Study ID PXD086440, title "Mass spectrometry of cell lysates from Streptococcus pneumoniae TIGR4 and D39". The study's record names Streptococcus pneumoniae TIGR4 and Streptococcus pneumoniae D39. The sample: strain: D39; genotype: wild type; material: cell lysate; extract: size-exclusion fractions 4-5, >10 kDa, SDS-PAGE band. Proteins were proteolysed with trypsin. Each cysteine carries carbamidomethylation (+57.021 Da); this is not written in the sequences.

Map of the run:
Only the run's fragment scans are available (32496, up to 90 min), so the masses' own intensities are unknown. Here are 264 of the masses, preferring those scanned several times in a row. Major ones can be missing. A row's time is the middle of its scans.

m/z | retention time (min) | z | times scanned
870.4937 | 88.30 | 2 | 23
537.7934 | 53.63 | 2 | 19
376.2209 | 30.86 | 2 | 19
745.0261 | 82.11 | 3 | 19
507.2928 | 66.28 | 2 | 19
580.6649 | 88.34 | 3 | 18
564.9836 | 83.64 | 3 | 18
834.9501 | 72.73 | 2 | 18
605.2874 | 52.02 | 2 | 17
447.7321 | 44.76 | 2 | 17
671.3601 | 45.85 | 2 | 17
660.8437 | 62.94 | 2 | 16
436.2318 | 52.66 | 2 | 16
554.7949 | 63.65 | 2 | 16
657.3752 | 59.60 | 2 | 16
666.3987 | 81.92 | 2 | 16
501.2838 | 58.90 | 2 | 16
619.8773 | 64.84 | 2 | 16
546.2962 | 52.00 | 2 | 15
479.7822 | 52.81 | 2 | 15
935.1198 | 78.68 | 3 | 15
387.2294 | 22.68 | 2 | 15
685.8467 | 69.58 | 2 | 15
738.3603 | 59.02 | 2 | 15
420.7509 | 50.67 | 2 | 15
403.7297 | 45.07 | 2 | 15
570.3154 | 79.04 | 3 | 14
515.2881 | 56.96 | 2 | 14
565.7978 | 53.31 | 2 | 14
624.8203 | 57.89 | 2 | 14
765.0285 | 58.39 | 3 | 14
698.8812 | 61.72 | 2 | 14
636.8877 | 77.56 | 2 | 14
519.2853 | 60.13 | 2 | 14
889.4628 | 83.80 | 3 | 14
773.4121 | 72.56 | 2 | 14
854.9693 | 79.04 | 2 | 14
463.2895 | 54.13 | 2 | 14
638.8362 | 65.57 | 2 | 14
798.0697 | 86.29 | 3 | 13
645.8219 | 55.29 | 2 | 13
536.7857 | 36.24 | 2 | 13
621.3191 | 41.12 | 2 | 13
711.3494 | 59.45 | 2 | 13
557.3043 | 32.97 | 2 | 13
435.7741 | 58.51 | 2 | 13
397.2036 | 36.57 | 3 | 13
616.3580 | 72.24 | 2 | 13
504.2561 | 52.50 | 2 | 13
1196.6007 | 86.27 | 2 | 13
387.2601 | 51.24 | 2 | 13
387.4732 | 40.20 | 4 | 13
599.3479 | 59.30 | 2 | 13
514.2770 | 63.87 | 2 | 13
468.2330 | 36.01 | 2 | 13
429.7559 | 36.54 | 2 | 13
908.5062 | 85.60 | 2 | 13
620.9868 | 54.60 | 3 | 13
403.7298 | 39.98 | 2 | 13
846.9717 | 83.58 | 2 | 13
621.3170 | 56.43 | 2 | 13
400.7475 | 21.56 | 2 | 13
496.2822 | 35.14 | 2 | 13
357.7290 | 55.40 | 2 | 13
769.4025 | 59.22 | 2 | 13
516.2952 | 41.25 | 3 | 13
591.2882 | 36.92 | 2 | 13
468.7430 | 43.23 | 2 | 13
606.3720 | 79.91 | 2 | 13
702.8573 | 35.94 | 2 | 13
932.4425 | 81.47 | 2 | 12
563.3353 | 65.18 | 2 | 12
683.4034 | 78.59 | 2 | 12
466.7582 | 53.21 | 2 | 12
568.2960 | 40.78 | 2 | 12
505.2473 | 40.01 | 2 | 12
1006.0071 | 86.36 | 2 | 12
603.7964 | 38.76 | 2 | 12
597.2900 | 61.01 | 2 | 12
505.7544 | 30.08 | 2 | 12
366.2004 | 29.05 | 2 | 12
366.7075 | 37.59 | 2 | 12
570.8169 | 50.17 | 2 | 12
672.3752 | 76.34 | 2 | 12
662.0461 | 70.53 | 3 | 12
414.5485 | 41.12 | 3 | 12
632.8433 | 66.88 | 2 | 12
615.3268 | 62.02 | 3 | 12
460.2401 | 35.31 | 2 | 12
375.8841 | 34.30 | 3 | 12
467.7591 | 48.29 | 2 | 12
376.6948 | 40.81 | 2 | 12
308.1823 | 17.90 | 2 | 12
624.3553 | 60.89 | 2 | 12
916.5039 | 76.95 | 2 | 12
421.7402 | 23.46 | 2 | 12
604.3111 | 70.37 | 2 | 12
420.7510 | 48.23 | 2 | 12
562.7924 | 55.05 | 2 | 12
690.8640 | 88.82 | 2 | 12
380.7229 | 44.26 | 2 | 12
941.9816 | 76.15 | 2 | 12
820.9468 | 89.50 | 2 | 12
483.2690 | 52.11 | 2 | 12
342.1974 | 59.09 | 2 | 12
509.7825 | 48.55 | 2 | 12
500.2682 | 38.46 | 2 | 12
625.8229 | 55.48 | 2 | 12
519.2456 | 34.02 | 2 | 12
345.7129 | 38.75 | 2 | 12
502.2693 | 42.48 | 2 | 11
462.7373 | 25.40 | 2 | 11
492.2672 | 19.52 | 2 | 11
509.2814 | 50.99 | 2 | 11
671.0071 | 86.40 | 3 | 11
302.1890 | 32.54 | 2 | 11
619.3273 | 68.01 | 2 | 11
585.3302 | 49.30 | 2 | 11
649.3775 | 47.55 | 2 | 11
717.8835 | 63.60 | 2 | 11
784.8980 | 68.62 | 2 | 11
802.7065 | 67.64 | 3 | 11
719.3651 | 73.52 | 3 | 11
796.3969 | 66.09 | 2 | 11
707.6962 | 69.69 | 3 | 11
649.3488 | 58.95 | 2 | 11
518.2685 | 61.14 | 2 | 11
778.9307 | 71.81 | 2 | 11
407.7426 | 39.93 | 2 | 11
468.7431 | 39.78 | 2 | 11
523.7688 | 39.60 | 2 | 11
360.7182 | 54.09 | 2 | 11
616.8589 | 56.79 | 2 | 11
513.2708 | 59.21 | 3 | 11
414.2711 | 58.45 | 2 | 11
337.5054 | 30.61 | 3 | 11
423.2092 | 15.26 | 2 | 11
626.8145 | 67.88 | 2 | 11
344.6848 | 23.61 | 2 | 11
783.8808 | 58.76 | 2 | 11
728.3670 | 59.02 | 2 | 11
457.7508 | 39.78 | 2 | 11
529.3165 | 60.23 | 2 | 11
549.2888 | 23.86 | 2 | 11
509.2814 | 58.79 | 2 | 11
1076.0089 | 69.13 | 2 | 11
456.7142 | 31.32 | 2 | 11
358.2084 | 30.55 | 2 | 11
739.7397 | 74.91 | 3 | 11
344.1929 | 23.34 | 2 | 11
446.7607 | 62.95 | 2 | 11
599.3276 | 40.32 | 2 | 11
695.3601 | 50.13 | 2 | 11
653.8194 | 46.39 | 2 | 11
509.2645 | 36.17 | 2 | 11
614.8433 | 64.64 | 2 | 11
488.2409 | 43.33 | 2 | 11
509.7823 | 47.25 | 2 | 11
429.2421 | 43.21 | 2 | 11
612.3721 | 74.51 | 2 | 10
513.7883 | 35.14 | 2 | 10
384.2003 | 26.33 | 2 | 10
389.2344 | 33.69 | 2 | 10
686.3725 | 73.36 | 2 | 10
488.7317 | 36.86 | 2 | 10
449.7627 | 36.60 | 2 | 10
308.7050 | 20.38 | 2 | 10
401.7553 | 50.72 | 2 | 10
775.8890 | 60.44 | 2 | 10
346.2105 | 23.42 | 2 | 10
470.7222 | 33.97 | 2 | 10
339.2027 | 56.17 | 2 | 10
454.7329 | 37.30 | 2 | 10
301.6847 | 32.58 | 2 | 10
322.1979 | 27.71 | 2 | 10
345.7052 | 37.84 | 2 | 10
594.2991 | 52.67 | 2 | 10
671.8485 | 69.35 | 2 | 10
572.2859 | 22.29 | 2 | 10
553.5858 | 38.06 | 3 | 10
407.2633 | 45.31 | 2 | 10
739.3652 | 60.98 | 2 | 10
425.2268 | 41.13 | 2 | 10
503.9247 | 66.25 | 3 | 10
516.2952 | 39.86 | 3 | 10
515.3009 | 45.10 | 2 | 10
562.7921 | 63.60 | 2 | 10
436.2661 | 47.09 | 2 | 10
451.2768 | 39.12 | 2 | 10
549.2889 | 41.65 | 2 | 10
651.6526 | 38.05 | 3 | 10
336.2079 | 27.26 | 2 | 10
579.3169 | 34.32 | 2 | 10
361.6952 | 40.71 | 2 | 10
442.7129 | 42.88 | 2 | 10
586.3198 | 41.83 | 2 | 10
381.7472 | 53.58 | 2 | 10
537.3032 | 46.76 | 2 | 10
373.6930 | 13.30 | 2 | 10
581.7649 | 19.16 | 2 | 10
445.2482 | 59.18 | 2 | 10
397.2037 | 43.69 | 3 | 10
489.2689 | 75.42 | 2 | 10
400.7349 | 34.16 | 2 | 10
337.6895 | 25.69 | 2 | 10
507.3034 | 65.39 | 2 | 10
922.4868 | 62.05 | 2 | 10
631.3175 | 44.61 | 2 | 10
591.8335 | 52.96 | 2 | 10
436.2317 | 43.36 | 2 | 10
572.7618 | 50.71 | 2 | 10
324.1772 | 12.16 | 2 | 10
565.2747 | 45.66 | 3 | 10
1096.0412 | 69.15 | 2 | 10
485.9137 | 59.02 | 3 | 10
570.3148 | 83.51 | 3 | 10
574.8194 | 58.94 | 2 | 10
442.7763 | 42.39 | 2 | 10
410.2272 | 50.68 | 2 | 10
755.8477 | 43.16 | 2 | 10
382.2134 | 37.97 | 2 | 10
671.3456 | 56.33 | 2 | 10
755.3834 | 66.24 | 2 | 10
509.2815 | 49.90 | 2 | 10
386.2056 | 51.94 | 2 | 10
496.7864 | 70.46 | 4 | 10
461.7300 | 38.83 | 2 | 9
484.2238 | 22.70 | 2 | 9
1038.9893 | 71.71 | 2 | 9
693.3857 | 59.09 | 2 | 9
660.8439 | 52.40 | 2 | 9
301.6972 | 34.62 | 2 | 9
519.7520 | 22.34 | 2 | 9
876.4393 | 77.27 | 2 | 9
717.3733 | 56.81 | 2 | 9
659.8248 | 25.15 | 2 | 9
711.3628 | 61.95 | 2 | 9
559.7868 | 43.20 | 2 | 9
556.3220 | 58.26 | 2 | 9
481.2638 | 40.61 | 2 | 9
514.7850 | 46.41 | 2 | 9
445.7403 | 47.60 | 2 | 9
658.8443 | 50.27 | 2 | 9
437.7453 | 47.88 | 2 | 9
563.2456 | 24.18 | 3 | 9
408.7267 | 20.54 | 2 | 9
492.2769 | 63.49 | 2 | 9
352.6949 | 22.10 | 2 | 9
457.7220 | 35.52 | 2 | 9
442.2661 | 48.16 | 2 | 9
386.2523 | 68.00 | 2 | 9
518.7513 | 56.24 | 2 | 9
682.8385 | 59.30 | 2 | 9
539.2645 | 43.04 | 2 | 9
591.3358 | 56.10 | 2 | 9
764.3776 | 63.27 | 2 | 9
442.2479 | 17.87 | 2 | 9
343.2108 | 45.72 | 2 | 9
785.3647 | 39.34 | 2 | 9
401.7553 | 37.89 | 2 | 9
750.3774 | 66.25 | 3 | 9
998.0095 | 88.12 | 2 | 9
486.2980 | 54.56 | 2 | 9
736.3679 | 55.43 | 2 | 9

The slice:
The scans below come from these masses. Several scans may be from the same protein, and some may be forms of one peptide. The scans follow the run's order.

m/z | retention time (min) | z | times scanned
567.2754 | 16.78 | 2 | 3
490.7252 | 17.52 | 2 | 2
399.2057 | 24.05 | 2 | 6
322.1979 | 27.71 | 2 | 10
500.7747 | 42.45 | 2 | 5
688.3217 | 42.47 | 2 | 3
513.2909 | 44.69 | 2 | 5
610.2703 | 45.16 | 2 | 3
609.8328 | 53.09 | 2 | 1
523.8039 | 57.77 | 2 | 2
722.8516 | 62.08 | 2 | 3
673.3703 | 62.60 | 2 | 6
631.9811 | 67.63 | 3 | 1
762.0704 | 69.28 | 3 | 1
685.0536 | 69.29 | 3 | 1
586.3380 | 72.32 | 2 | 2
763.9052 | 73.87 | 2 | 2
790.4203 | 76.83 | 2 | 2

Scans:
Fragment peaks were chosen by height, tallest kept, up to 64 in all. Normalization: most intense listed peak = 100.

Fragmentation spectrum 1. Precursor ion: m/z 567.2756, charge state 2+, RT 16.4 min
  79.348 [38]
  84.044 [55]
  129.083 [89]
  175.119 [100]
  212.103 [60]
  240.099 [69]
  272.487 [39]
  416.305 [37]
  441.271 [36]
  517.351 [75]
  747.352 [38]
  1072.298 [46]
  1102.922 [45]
Putative IDs: {"EQEDDTLKR": "90%"}
From: Zinc metalloprotease ZmpB (zmpB, Q8DQN5)
Peaks accounted for:
175.119,y1
517.351,y4
240.099,b2-18
84.044,imm(E-18)
416.305,y3

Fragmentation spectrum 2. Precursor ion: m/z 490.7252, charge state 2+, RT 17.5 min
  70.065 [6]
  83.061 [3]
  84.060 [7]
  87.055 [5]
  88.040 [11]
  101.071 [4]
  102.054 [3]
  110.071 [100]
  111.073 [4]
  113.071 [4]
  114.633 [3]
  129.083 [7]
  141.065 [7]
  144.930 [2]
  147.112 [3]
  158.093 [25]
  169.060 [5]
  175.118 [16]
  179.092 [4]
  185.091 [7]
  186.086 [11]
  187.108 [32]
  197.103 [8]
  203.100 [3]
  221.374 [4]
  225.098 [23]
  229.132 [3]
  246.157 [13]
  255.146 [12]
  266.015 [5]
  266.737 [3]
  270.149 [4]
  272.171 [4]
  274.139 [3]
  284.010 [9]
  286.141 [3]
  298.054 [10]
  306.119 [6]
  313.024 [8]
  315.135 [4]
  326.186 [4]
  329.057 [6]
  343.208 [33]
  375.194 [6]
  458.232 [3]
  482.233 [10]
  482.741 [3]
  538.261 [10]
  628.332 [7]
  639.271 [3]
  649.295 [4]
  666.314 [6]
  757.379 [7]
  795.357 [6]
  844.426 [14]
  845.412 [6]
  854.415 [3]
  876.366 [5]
Putative IDs: {"NAEQYEAR": "99%"}
From: Probable tRNA sulfurtransferase (thiI, Q04L36)
Peaks accounted for:
158.093,a2
175.118,y1
246.157,y2
186.086,b2
538.261,y4
375.194,y3
795.357,y6
666.314,y5
169.060,b2-17
87.055,a1
315.135,b3
101.071,imm(Q)
649.295,y5-17
229.132,y2-17
102.054,imm(E)
Probably mixed in: HSEAVDAPR, charge 2, m/z 491.24; its peaks: b2 225.098, y2 272.171, y3 343.208, y4 458.232, b6 639.271, y7 757.379

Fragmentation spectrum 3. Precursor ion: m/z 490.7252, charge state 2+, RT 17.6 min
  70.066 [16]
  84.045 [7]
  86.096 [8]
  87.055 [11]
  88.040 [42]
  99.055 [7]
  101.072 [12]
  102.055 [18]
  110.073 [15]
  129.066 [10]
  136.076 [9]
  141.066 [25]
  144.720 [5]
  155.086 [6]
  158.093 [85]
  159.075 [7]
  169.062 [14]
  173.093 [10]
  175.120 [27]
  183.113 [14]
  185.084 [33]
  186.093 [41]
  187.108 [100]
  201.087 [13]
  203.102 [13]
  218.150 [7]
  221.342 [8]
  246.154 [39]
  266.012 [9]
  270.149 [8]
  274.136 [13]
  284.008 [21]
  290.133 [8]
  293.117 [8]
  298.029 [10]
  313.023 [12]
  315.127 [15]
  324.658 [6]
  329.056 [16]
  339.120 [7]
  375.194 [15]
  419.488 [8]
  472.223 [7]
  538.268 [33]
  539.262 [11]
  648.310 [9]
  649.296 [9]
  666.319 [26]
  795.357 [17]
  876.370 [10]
The same precursor as scan 2 and at about the same time. Recurring here: scan 2's b3, y1, y2, y3, y4, y5 and y6.
Putative IDs: {"NAEQYEAR": "99%"}
From: Probable tRNA sulfurtransferase (thiI, Q04L36)
Peaks accounted for:
158.093,a2
246.154,y2
538.268,y4
175.120,y1
666.319,y5
102.055,imm(E)
795.357,y6
375.194,y3
315.127,b3
169.062,b2-17
87.055,a1
136.076,imm(Y)
649.296,y5-17
648.310,y5-18
84.045,imm(E-18)
324.658,y5-18^2

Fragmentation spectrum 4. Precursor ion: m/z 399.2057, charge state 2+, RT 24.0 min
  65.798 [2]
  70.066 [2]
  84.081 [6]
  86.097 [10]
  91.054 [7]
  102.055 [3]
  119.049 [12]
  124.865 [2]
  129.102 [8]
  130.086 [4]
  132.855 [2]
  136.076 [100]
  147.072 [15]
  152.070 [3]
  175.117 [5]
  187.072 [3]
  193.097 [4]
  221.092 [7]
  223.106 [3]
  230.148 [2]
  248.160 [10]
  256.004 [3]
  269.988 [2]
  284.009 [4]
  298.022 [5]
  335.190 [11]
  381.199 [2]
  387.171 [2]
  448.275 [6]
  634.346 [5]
Putative IDs: {"YGELSTK": "99%"}
From: Probable tRNA sulfurtransferase (thiI, Q04L36)
Peaks accounted for:
136.076,imm(Y)
335.190,y3
86.097,imm(L/I)
248.160,y2
129.102,y1-18
221.092,b2
448.275,y4
84.081,imm(K-17)
634.346,y6
130.086,y1-17
193.097,a2
187.072,internal GE
102.055,imm(E)
230.148,y2-18

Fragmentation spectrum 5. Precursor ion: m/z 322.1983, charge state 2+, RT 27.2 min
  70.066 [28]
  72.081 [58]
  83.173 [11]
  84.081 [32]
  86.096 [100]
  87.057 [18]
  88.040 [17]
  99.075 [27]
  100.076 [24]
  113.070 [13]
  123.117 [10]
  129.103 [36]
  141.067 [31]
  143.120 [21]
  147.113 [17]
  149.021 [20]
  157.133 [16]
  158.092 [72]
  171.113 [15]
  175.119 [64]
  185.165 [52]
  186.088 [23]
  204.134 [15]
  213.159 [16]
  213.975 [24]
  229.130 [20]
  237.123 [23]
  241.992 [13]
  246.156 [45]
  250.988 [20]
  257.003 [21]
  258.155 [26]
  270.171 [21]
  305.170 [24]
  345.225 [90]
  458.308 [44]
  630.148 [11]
Putative IDs: unknown

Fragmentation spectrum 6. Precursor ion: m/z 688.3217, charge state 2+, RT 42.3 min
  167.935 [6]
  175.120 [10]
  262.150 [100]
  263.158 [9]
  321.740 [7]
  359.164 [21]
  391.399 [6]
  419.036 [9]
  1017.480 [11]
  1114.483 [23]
Putative IDs: {"RSDHNFELDSR": "90%"}
From: Probable tRNA sulfurtransferase (thiI, Q04L36)
Peaks accounted for:
262.150,y2
1114.483,b9
359.164,b3
1017.480,y8
175.120,y1

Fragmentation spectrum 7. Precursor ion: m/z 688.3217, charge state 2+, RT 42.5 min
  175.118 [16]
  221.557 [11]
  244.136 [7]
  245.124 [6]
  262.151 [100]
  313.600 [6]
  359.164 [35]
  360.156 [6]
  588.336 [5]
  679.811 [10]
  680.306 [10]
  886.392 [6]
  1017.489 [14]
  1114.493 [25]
Same precursor as scan 6 and at about the same time. Recurring here: scan 6's b3, b9, y1, y2 and y8.
Putative IDs: {"RSDHNFELDSR": "99%"}
From: Probable tRNA sulfurtransferase (thiI, Q04L36)
Peaks accounted for:
262.151,y2
359.164,b3
1114.493,b9
175.118,y1
1017.489,y8
680.306,p-17^2+i
679.811,p-17^2
244.136,b2
245.124,y2-17
886.392,b7
360.156,y3-17

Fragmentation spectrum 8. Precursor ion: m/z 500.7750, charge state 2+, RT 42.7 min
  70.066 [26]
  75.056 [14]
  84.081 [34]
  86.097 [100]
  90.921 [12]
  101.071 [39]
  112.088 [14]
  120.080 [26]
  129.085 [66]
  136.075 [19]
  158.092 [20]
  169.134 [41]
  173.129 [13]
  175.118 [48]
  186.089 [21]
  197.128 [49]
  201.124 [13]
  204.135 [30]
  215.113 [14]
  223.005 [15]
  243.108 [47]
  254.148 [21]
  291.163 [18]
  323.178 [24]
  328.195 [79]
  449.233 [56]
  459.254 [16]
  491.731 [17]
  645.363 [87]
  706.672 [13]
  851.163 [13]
Putative IDs: {"GAGGLPVGTSGK": "99%"}
From: Probable tRNA sulfurtransferase (thiI, Q04L36)
Peaks accounted for:
86.097,imm(L/I)
645.363,y7
449.233,y5
197.128,internal PV
243.108,b4
169.134,internal PV-28
101.071,a2
84.081,imm(K-17)
204.135,y2
70.066,imm(P)
323.178,y7^2
254.148,internal PVG
186.089,b3
158.092,a3
291.163,y3
215.113,a4

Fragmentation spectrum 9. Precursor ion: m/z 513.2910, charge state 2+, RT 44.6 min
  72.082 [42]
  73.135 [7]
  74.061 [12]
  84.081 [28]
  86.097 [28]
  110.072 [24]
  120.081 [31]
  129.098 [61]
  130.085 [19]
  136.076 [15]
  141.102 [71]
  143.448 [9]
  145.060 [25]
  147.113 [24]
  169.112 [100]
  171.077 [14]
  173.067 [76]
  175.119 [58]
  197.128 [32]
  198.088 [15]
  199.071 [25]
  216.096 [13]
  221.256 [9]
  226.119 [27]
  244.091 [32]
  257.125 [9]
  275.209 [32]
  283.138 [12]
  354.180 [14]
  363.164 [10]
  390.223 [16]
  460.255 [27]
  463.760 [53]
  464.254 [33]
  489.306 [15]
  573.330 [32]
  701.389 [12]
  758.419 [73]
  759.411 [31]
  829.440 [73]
Putative IDs: {"VPAGGALAVDR": "99%"}
From: Methylenetetrahydrofolate--tRNA-(uracil-5-)-methyltransferase TrmFO (trmFO, Q04KY2)
Peaks accounted for:
758.419,y8
829.440,y9
175.119,y1
463.760,y10^2
72.082,imm(V)
573.330,y5
197.128,b2
86.097,imm(L/I)
226.119,internal PAG
460.255,y4
354.180,internal PAGGA
701.389,y7
283.138,internal PAGG
257.125,internal AGGA

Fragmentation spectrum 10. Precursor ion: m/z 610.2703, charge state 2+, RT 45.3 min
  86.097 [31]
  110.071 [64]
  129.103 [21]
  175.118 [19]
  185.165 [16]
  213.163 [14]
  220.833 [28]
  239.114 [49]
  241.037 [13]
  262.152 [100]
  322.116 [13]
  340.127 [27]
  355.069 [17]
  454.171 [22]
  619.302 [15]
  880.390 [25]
Putative IDs: {"SDHNFELDSR": "99%"}
From: Probable tRNA sulfurtransferase (thiI, Q04L36)
Peaks accounted for:
262.152,y2
110.071,imm(H)
86.097,imm(L/I)
340.127,b3
454.171,b4
175.118,y1
619.302,y5
322.116,b3-18

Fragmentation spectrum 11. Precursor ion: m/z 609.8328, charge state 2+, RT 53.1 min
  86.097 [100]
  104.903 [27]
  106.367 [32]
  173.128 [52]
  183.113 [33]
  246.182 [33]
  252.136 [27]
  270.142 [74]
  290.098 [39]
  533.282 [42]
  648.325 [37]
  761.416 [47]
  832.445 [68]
Putative IDs: {"LSSVALDSAEVK": "90%"}
From: Zinc metalloprotease ZmpB (zmpB, Q8DQN5)
Peaks accounted for:
86.097,imm(L/I)
270.142,b3-18
832.445,y8
173.128,a2
761.416,y7
648.325,y6
183.113,b2-18
246.182,y2

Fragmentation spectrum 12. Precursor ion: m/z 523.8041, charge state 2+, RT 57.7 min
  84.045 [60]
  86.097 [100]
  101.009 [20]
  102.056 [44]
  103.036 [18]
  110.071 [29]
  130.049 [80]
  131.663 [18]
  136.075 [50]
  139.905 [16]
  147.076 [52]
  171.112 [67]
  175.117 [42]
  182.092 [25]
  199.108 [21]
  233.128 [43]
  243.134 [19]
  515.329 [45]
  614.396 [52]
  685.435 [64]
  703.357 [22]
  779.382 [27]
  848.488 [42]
Putative IDs: {"TPYAVVQLR": "99%"}
From: Methylenetetrahydrofolate--tRNA-(uracil-5-)-methyltransferase TrmFO (trmFO, Q04KY2)
Peaks accounted for:
86.097,imm(L/I)
171.112,a2
685.435,y6
84.045,imm(Q-17)
614.396,y5
136.075,imm(Y)
515.329,y4
848.488,y7
175.117,y1
199.108,b2

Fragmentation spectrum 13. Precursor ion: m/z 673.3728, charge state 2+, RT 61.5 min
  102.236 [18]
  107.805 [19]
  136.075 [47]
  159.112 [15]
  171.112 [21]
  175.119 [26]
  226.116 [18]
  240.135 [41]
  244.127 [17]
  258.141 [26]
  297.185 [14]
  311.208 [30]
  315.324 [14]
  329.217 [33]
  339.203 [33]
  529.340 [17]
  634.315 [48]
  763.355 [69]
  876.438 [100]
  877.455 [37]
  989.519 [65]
Putative IDs: {"LGSVILESAEATR": "99%"}
From: Methylenetetrahydrofolate--tRNA-(uracil-5-)-methyltransferase TrmFO (trmFO, Q04KY2)
Peaks accounted for:
876.438,y8
763.355,y7
989.519,y9
634.315,y6
240.135,b3-18
339.203,b4-18
175.119,y1
258.141,b3
171.112,b2
226.116,internal GSV-18
244.127,internal GSV

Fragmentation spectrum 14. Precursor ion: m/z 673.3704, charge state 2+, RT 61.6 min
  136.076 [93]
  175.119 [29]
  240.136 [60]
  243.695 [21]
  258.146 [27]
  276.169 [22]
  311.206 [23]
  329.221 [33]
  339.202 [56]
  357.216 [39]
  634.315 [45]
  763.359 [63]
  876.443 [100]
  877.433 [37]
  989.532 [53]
The same precursor as scan 13 and at about the same time. Shared peaks include scan 13's b3, y1, y6, y7, y8 and y9.
Putative IDs: {"LGSVILESAEATR": "99%"}
From: Methylenetetrahydrofolate--tRNA-(uracil-5-)-methyltransferase TrmFO (trmFO, Q04KY2)
Peaks accounted for:
876.443,y8
763.359,y7
240.136,b3-18
339.202,b4-18
989.532,y9
634.315,y6
357.216,b4
329.221,a4
175.119,y1
258.146,b3
276.169,y2

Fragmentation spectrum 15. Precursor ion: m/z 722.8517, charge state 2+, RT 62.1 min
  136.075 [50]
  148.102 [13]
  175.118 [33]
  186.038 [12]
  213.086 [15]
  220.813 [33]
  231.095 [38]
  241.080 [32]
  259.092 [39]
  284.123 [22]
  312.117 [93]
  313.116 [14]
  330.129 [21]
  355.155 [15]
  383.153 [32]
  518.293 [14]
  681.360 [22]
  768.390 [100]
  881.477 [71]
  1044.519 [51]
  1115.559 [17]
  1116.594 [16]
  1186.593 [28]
Putative IDs: {"EEAAYLSYETIR": "99%"}
From: Probable tRNA sulfurtransferase (thiI, Q04L36)
Peaks accounted for:
768.390,y6
312.117,b3-18
881.477,y7
1044.519,y8
136.075,imm(Y)
259.092,b2
231.095,a2
175.118,y1
383.153,b4-18
241.080,b2-18
1186.593,y10
681.360,y5
330.129,b3
1115.559,y9
518.293,y4

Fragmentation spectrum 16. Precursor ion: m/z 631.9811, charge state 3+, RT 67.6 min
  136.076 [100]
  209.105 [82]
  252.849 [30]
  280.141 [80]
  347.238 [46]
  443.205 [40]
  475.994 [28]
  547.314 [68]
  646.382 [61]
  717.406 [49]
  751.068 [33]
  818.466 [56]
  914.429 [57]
Putative IDs: {"AHAYLNGADYTAVAESLK": "90%"}
From: Probable tRNA sulfurtransferase (thiI, Q04L36)
Peaks accounted for:
136.076,imm(Y)
209.105,b2
280.141,b3
547.314,y5
646.382,y6
818.466,y8
717.406,y7
443.205,b4

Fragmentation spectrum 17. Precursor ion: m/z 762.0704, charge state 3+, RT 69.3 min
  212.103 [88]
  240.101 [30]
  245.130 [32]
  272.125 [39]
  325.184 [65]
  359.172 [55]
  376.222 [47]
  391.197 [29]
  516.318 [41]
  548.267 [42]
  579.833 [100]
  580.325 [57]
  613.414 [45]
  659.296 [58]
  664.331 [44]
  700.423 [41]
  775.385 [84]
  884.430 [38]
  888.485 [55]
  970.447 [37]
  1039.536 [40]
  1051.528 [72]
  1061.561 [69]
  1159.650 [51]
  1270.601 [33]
Putative IDs: {"GVDIEAVHFASPPYTSPGALKK": "60%"}
From: Probable tRNA sulfurtransferase (thiI, Q04L36), if the peptide is right
Peaks accounted for:
579.833,y11^2
613.414,y6
700.423,y7
1039.536,b10
272.125,b3
Probably mixed in: FPNLYIVQGDGTAK, charge 2, m/z 761.90; its peaks: b2 245.130, b3 359.172, y4 376.222, y6 548.267, y9 888.485

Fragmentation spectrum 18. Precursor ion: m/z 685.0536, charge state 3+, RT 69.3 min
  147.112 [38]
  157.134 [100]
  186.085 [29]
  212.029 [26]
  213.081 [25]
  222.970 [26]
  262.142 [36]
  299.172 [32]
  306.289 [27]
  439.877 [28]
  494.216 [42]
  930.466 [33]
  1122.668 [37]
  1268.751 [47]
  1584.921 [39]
Putative IDs: {"AINAVTNTPIIRPVVTMDK": "60%"}
From: Probable tRNA sulfurtransferase (thiI, Q04L36), if the peptide is right
Peaks accounted for:
157.134,a2
1268.751,y11
147.112,y1
262.142,y2
299.172,b3
186.085,internal NA

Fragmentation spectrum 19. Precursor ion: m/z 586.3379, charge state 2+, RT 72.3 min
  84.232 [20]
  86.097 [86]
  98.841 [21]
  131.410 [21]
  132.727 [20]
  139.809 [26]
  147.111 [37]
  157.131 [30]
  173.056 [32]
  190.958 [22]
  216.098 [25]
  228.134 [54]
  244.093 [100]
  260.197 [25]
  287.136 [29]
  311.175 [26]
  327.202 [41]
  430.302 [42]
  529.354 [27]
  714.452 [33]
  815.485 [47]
Putative IDs: {"GDALTNAVGLLK": "99%"}
From: Methylenetetrahydrofolate--tRNA-(uracil-5-)-methyltransferase TrmFO (trmFO, Q04KY2)
Peaks accounted for:
244.093,b3
86.097,imm(L/I)
228.134,internal AVG
430.302,y4
147.111,y1
714.452,y7
173.056,b2
287.136,internal TNA
260.197,y2
216.098,a3

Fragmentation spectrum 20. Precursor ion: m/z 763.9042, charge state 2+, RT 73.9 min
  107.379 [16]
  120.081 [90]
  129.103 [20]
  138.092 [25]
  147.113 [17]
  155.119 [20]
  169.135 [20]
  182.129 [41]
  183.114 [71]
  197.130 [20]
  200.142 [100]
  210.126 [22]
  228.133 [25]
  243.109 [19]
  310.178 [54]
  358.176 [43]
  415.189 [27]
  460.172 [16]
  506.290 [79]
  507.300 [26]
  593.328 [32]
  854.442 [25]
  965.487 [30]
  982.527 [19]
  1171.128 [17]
Putative IDs: {"QVFGIQNFSPVYK": "99%"}
From: Probable tRNA sulfurtransferase (thiI, Q04L36)
Peaks accounted for:
200.142,a2
120.081,imm(F)
506.290,y4
310.178,y2
358.176,b3-17
593.328,y5
965.487,y8-17
854.442,y7
228.133,b2
210.126,b2-18
129.103,y1-18
169.135,internal PV-28
197.130,internal PV
243.109,internal QN
147.113,y1

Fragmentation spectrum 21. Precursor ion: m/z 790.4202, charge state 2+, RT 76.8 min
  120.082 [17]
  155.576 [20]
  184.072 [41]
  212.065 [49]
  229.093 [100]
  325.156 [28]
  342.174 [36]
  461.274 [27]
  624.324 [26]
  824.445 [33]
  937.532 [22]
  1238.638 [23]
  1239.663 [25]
Putative IDs: {"NNISDVLSIYSQVK": "90%"}
From: Probable tRNA sulfurtransferase (thiI, Q04L36)
Peaks accounted for:
229.093,b2
212.065,b2-17
342.174,b3
824.445,y7
325.156,b3-17
461.274,y4
624.324,y5
1238.638,y11
937.532,y8

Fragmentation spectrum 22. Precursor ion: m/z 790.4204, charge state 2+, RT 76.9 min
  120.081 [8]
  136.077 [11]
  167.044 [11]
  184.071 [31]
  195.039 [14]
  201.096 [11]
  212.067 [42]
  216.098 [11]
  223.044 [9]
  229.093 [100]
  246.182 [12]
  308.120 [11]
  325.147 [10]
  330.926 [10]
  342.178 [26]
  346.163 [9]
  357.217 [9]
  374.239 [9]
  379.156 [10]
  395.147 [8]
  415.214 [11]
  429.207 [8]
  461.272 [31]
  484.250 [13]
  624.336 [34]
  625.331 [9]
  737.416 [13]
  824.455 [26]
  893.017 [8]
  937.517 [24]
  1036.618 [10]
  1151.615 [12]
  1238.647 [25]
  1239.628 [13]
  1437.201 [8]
Same precursor as scan 21 and at about the same time. The peaks in common include that scan's b2, b3, y4, y5, y7, y8 and y11.
Putative IDs: {"NNISDVLSIYSQVK": "99%"}
From: Probable tRNA sulfurtransferase (thiI, Q04L36)
Peaks accounted for:
229.093,b2
212.067,b2-17
624.336,y5
461.272,y4
824.455,y7
342.178,b3
1238.647,y11
937.517,y8
737.416,y6
1151.615,y10
246.182,y2
216.098,internal SQ
201.096,a2
136.077,imm(Y)
325.147,b3-17
1036.618,y9
374.239,y3
357.217,y3-17
429.207,b4

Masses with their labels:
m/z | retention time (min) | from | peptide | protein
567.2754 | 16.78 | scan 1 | EQEDDTLKR | zmpB
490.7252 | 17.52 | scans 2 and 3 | NAEQYEAR | thiI
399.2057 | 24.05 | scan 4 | YGELSTK | thiI
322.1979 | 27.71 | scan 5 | unlabelled | -
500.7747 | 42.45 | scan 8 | GAGGLPVGTSGK | thiI
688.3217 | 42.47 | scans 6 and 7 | RSDHNFELDSR | thiI
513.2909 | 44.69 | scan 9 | VPAGGALAVDR | trmFO
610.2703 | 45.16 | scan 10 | SDHNFELDSR | thiI
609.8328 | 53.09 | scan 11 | LSSVALDSAEVK | zmpB
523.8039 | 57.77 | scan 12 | TPYAVVQLR | trmFO
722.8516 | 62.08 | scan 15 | EEAAYLSYETIR | thiI
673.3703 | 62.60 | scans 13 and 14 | LGSVILESAEATR | trmFO
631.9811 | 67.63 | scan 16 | AHAYLNGADYTAVAESLK | thiI
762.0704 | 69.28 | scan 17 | GVDIEAVHFASPPYTSPGALKK (uncertain) | thiI, if the peptide is right
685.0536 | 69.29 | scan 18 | AINAVTNTPIIRPVVTMDK (uncertain) | thiI, if the peptide is right
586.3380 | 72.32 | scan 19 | GDALTNAVGLLK | trmFO
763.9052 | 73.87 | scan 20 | QVFGIQNFSPVYK | thiI
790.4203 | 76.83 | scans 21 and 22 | NNISDVLSIYSQVK | thiI

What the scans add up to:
- Scans 1 and 11: 2 peptides of Zinc metalloprotease ZmpB (zmpB, Q8DQN5). These scans cover residues 455-463 and 1169-1180 of its 1876 residues.
- Scans 2, 3, 4, 6, 7, 8, 10, 15, 16, 20, 21 and 22: 9 peptides of Probable tRNA sulfurtransferase (thiI, Q04L36). These scans cover residues 10-16, 29-42, 50-80, 112-122, 156-179 and 361-368 of its 404 residues. Scans 17 and 18 may belong here too.
- Scans 9, 12, 13, 14 and 19: 4 peptides of Methylenetetrahydrofolate--tRNA-(uracil-5-)-methyltransferase TrmFO (trmFO, Q04KY2). These scans cover residues 59-70, 76-99 and 267-275 of its 444 residues.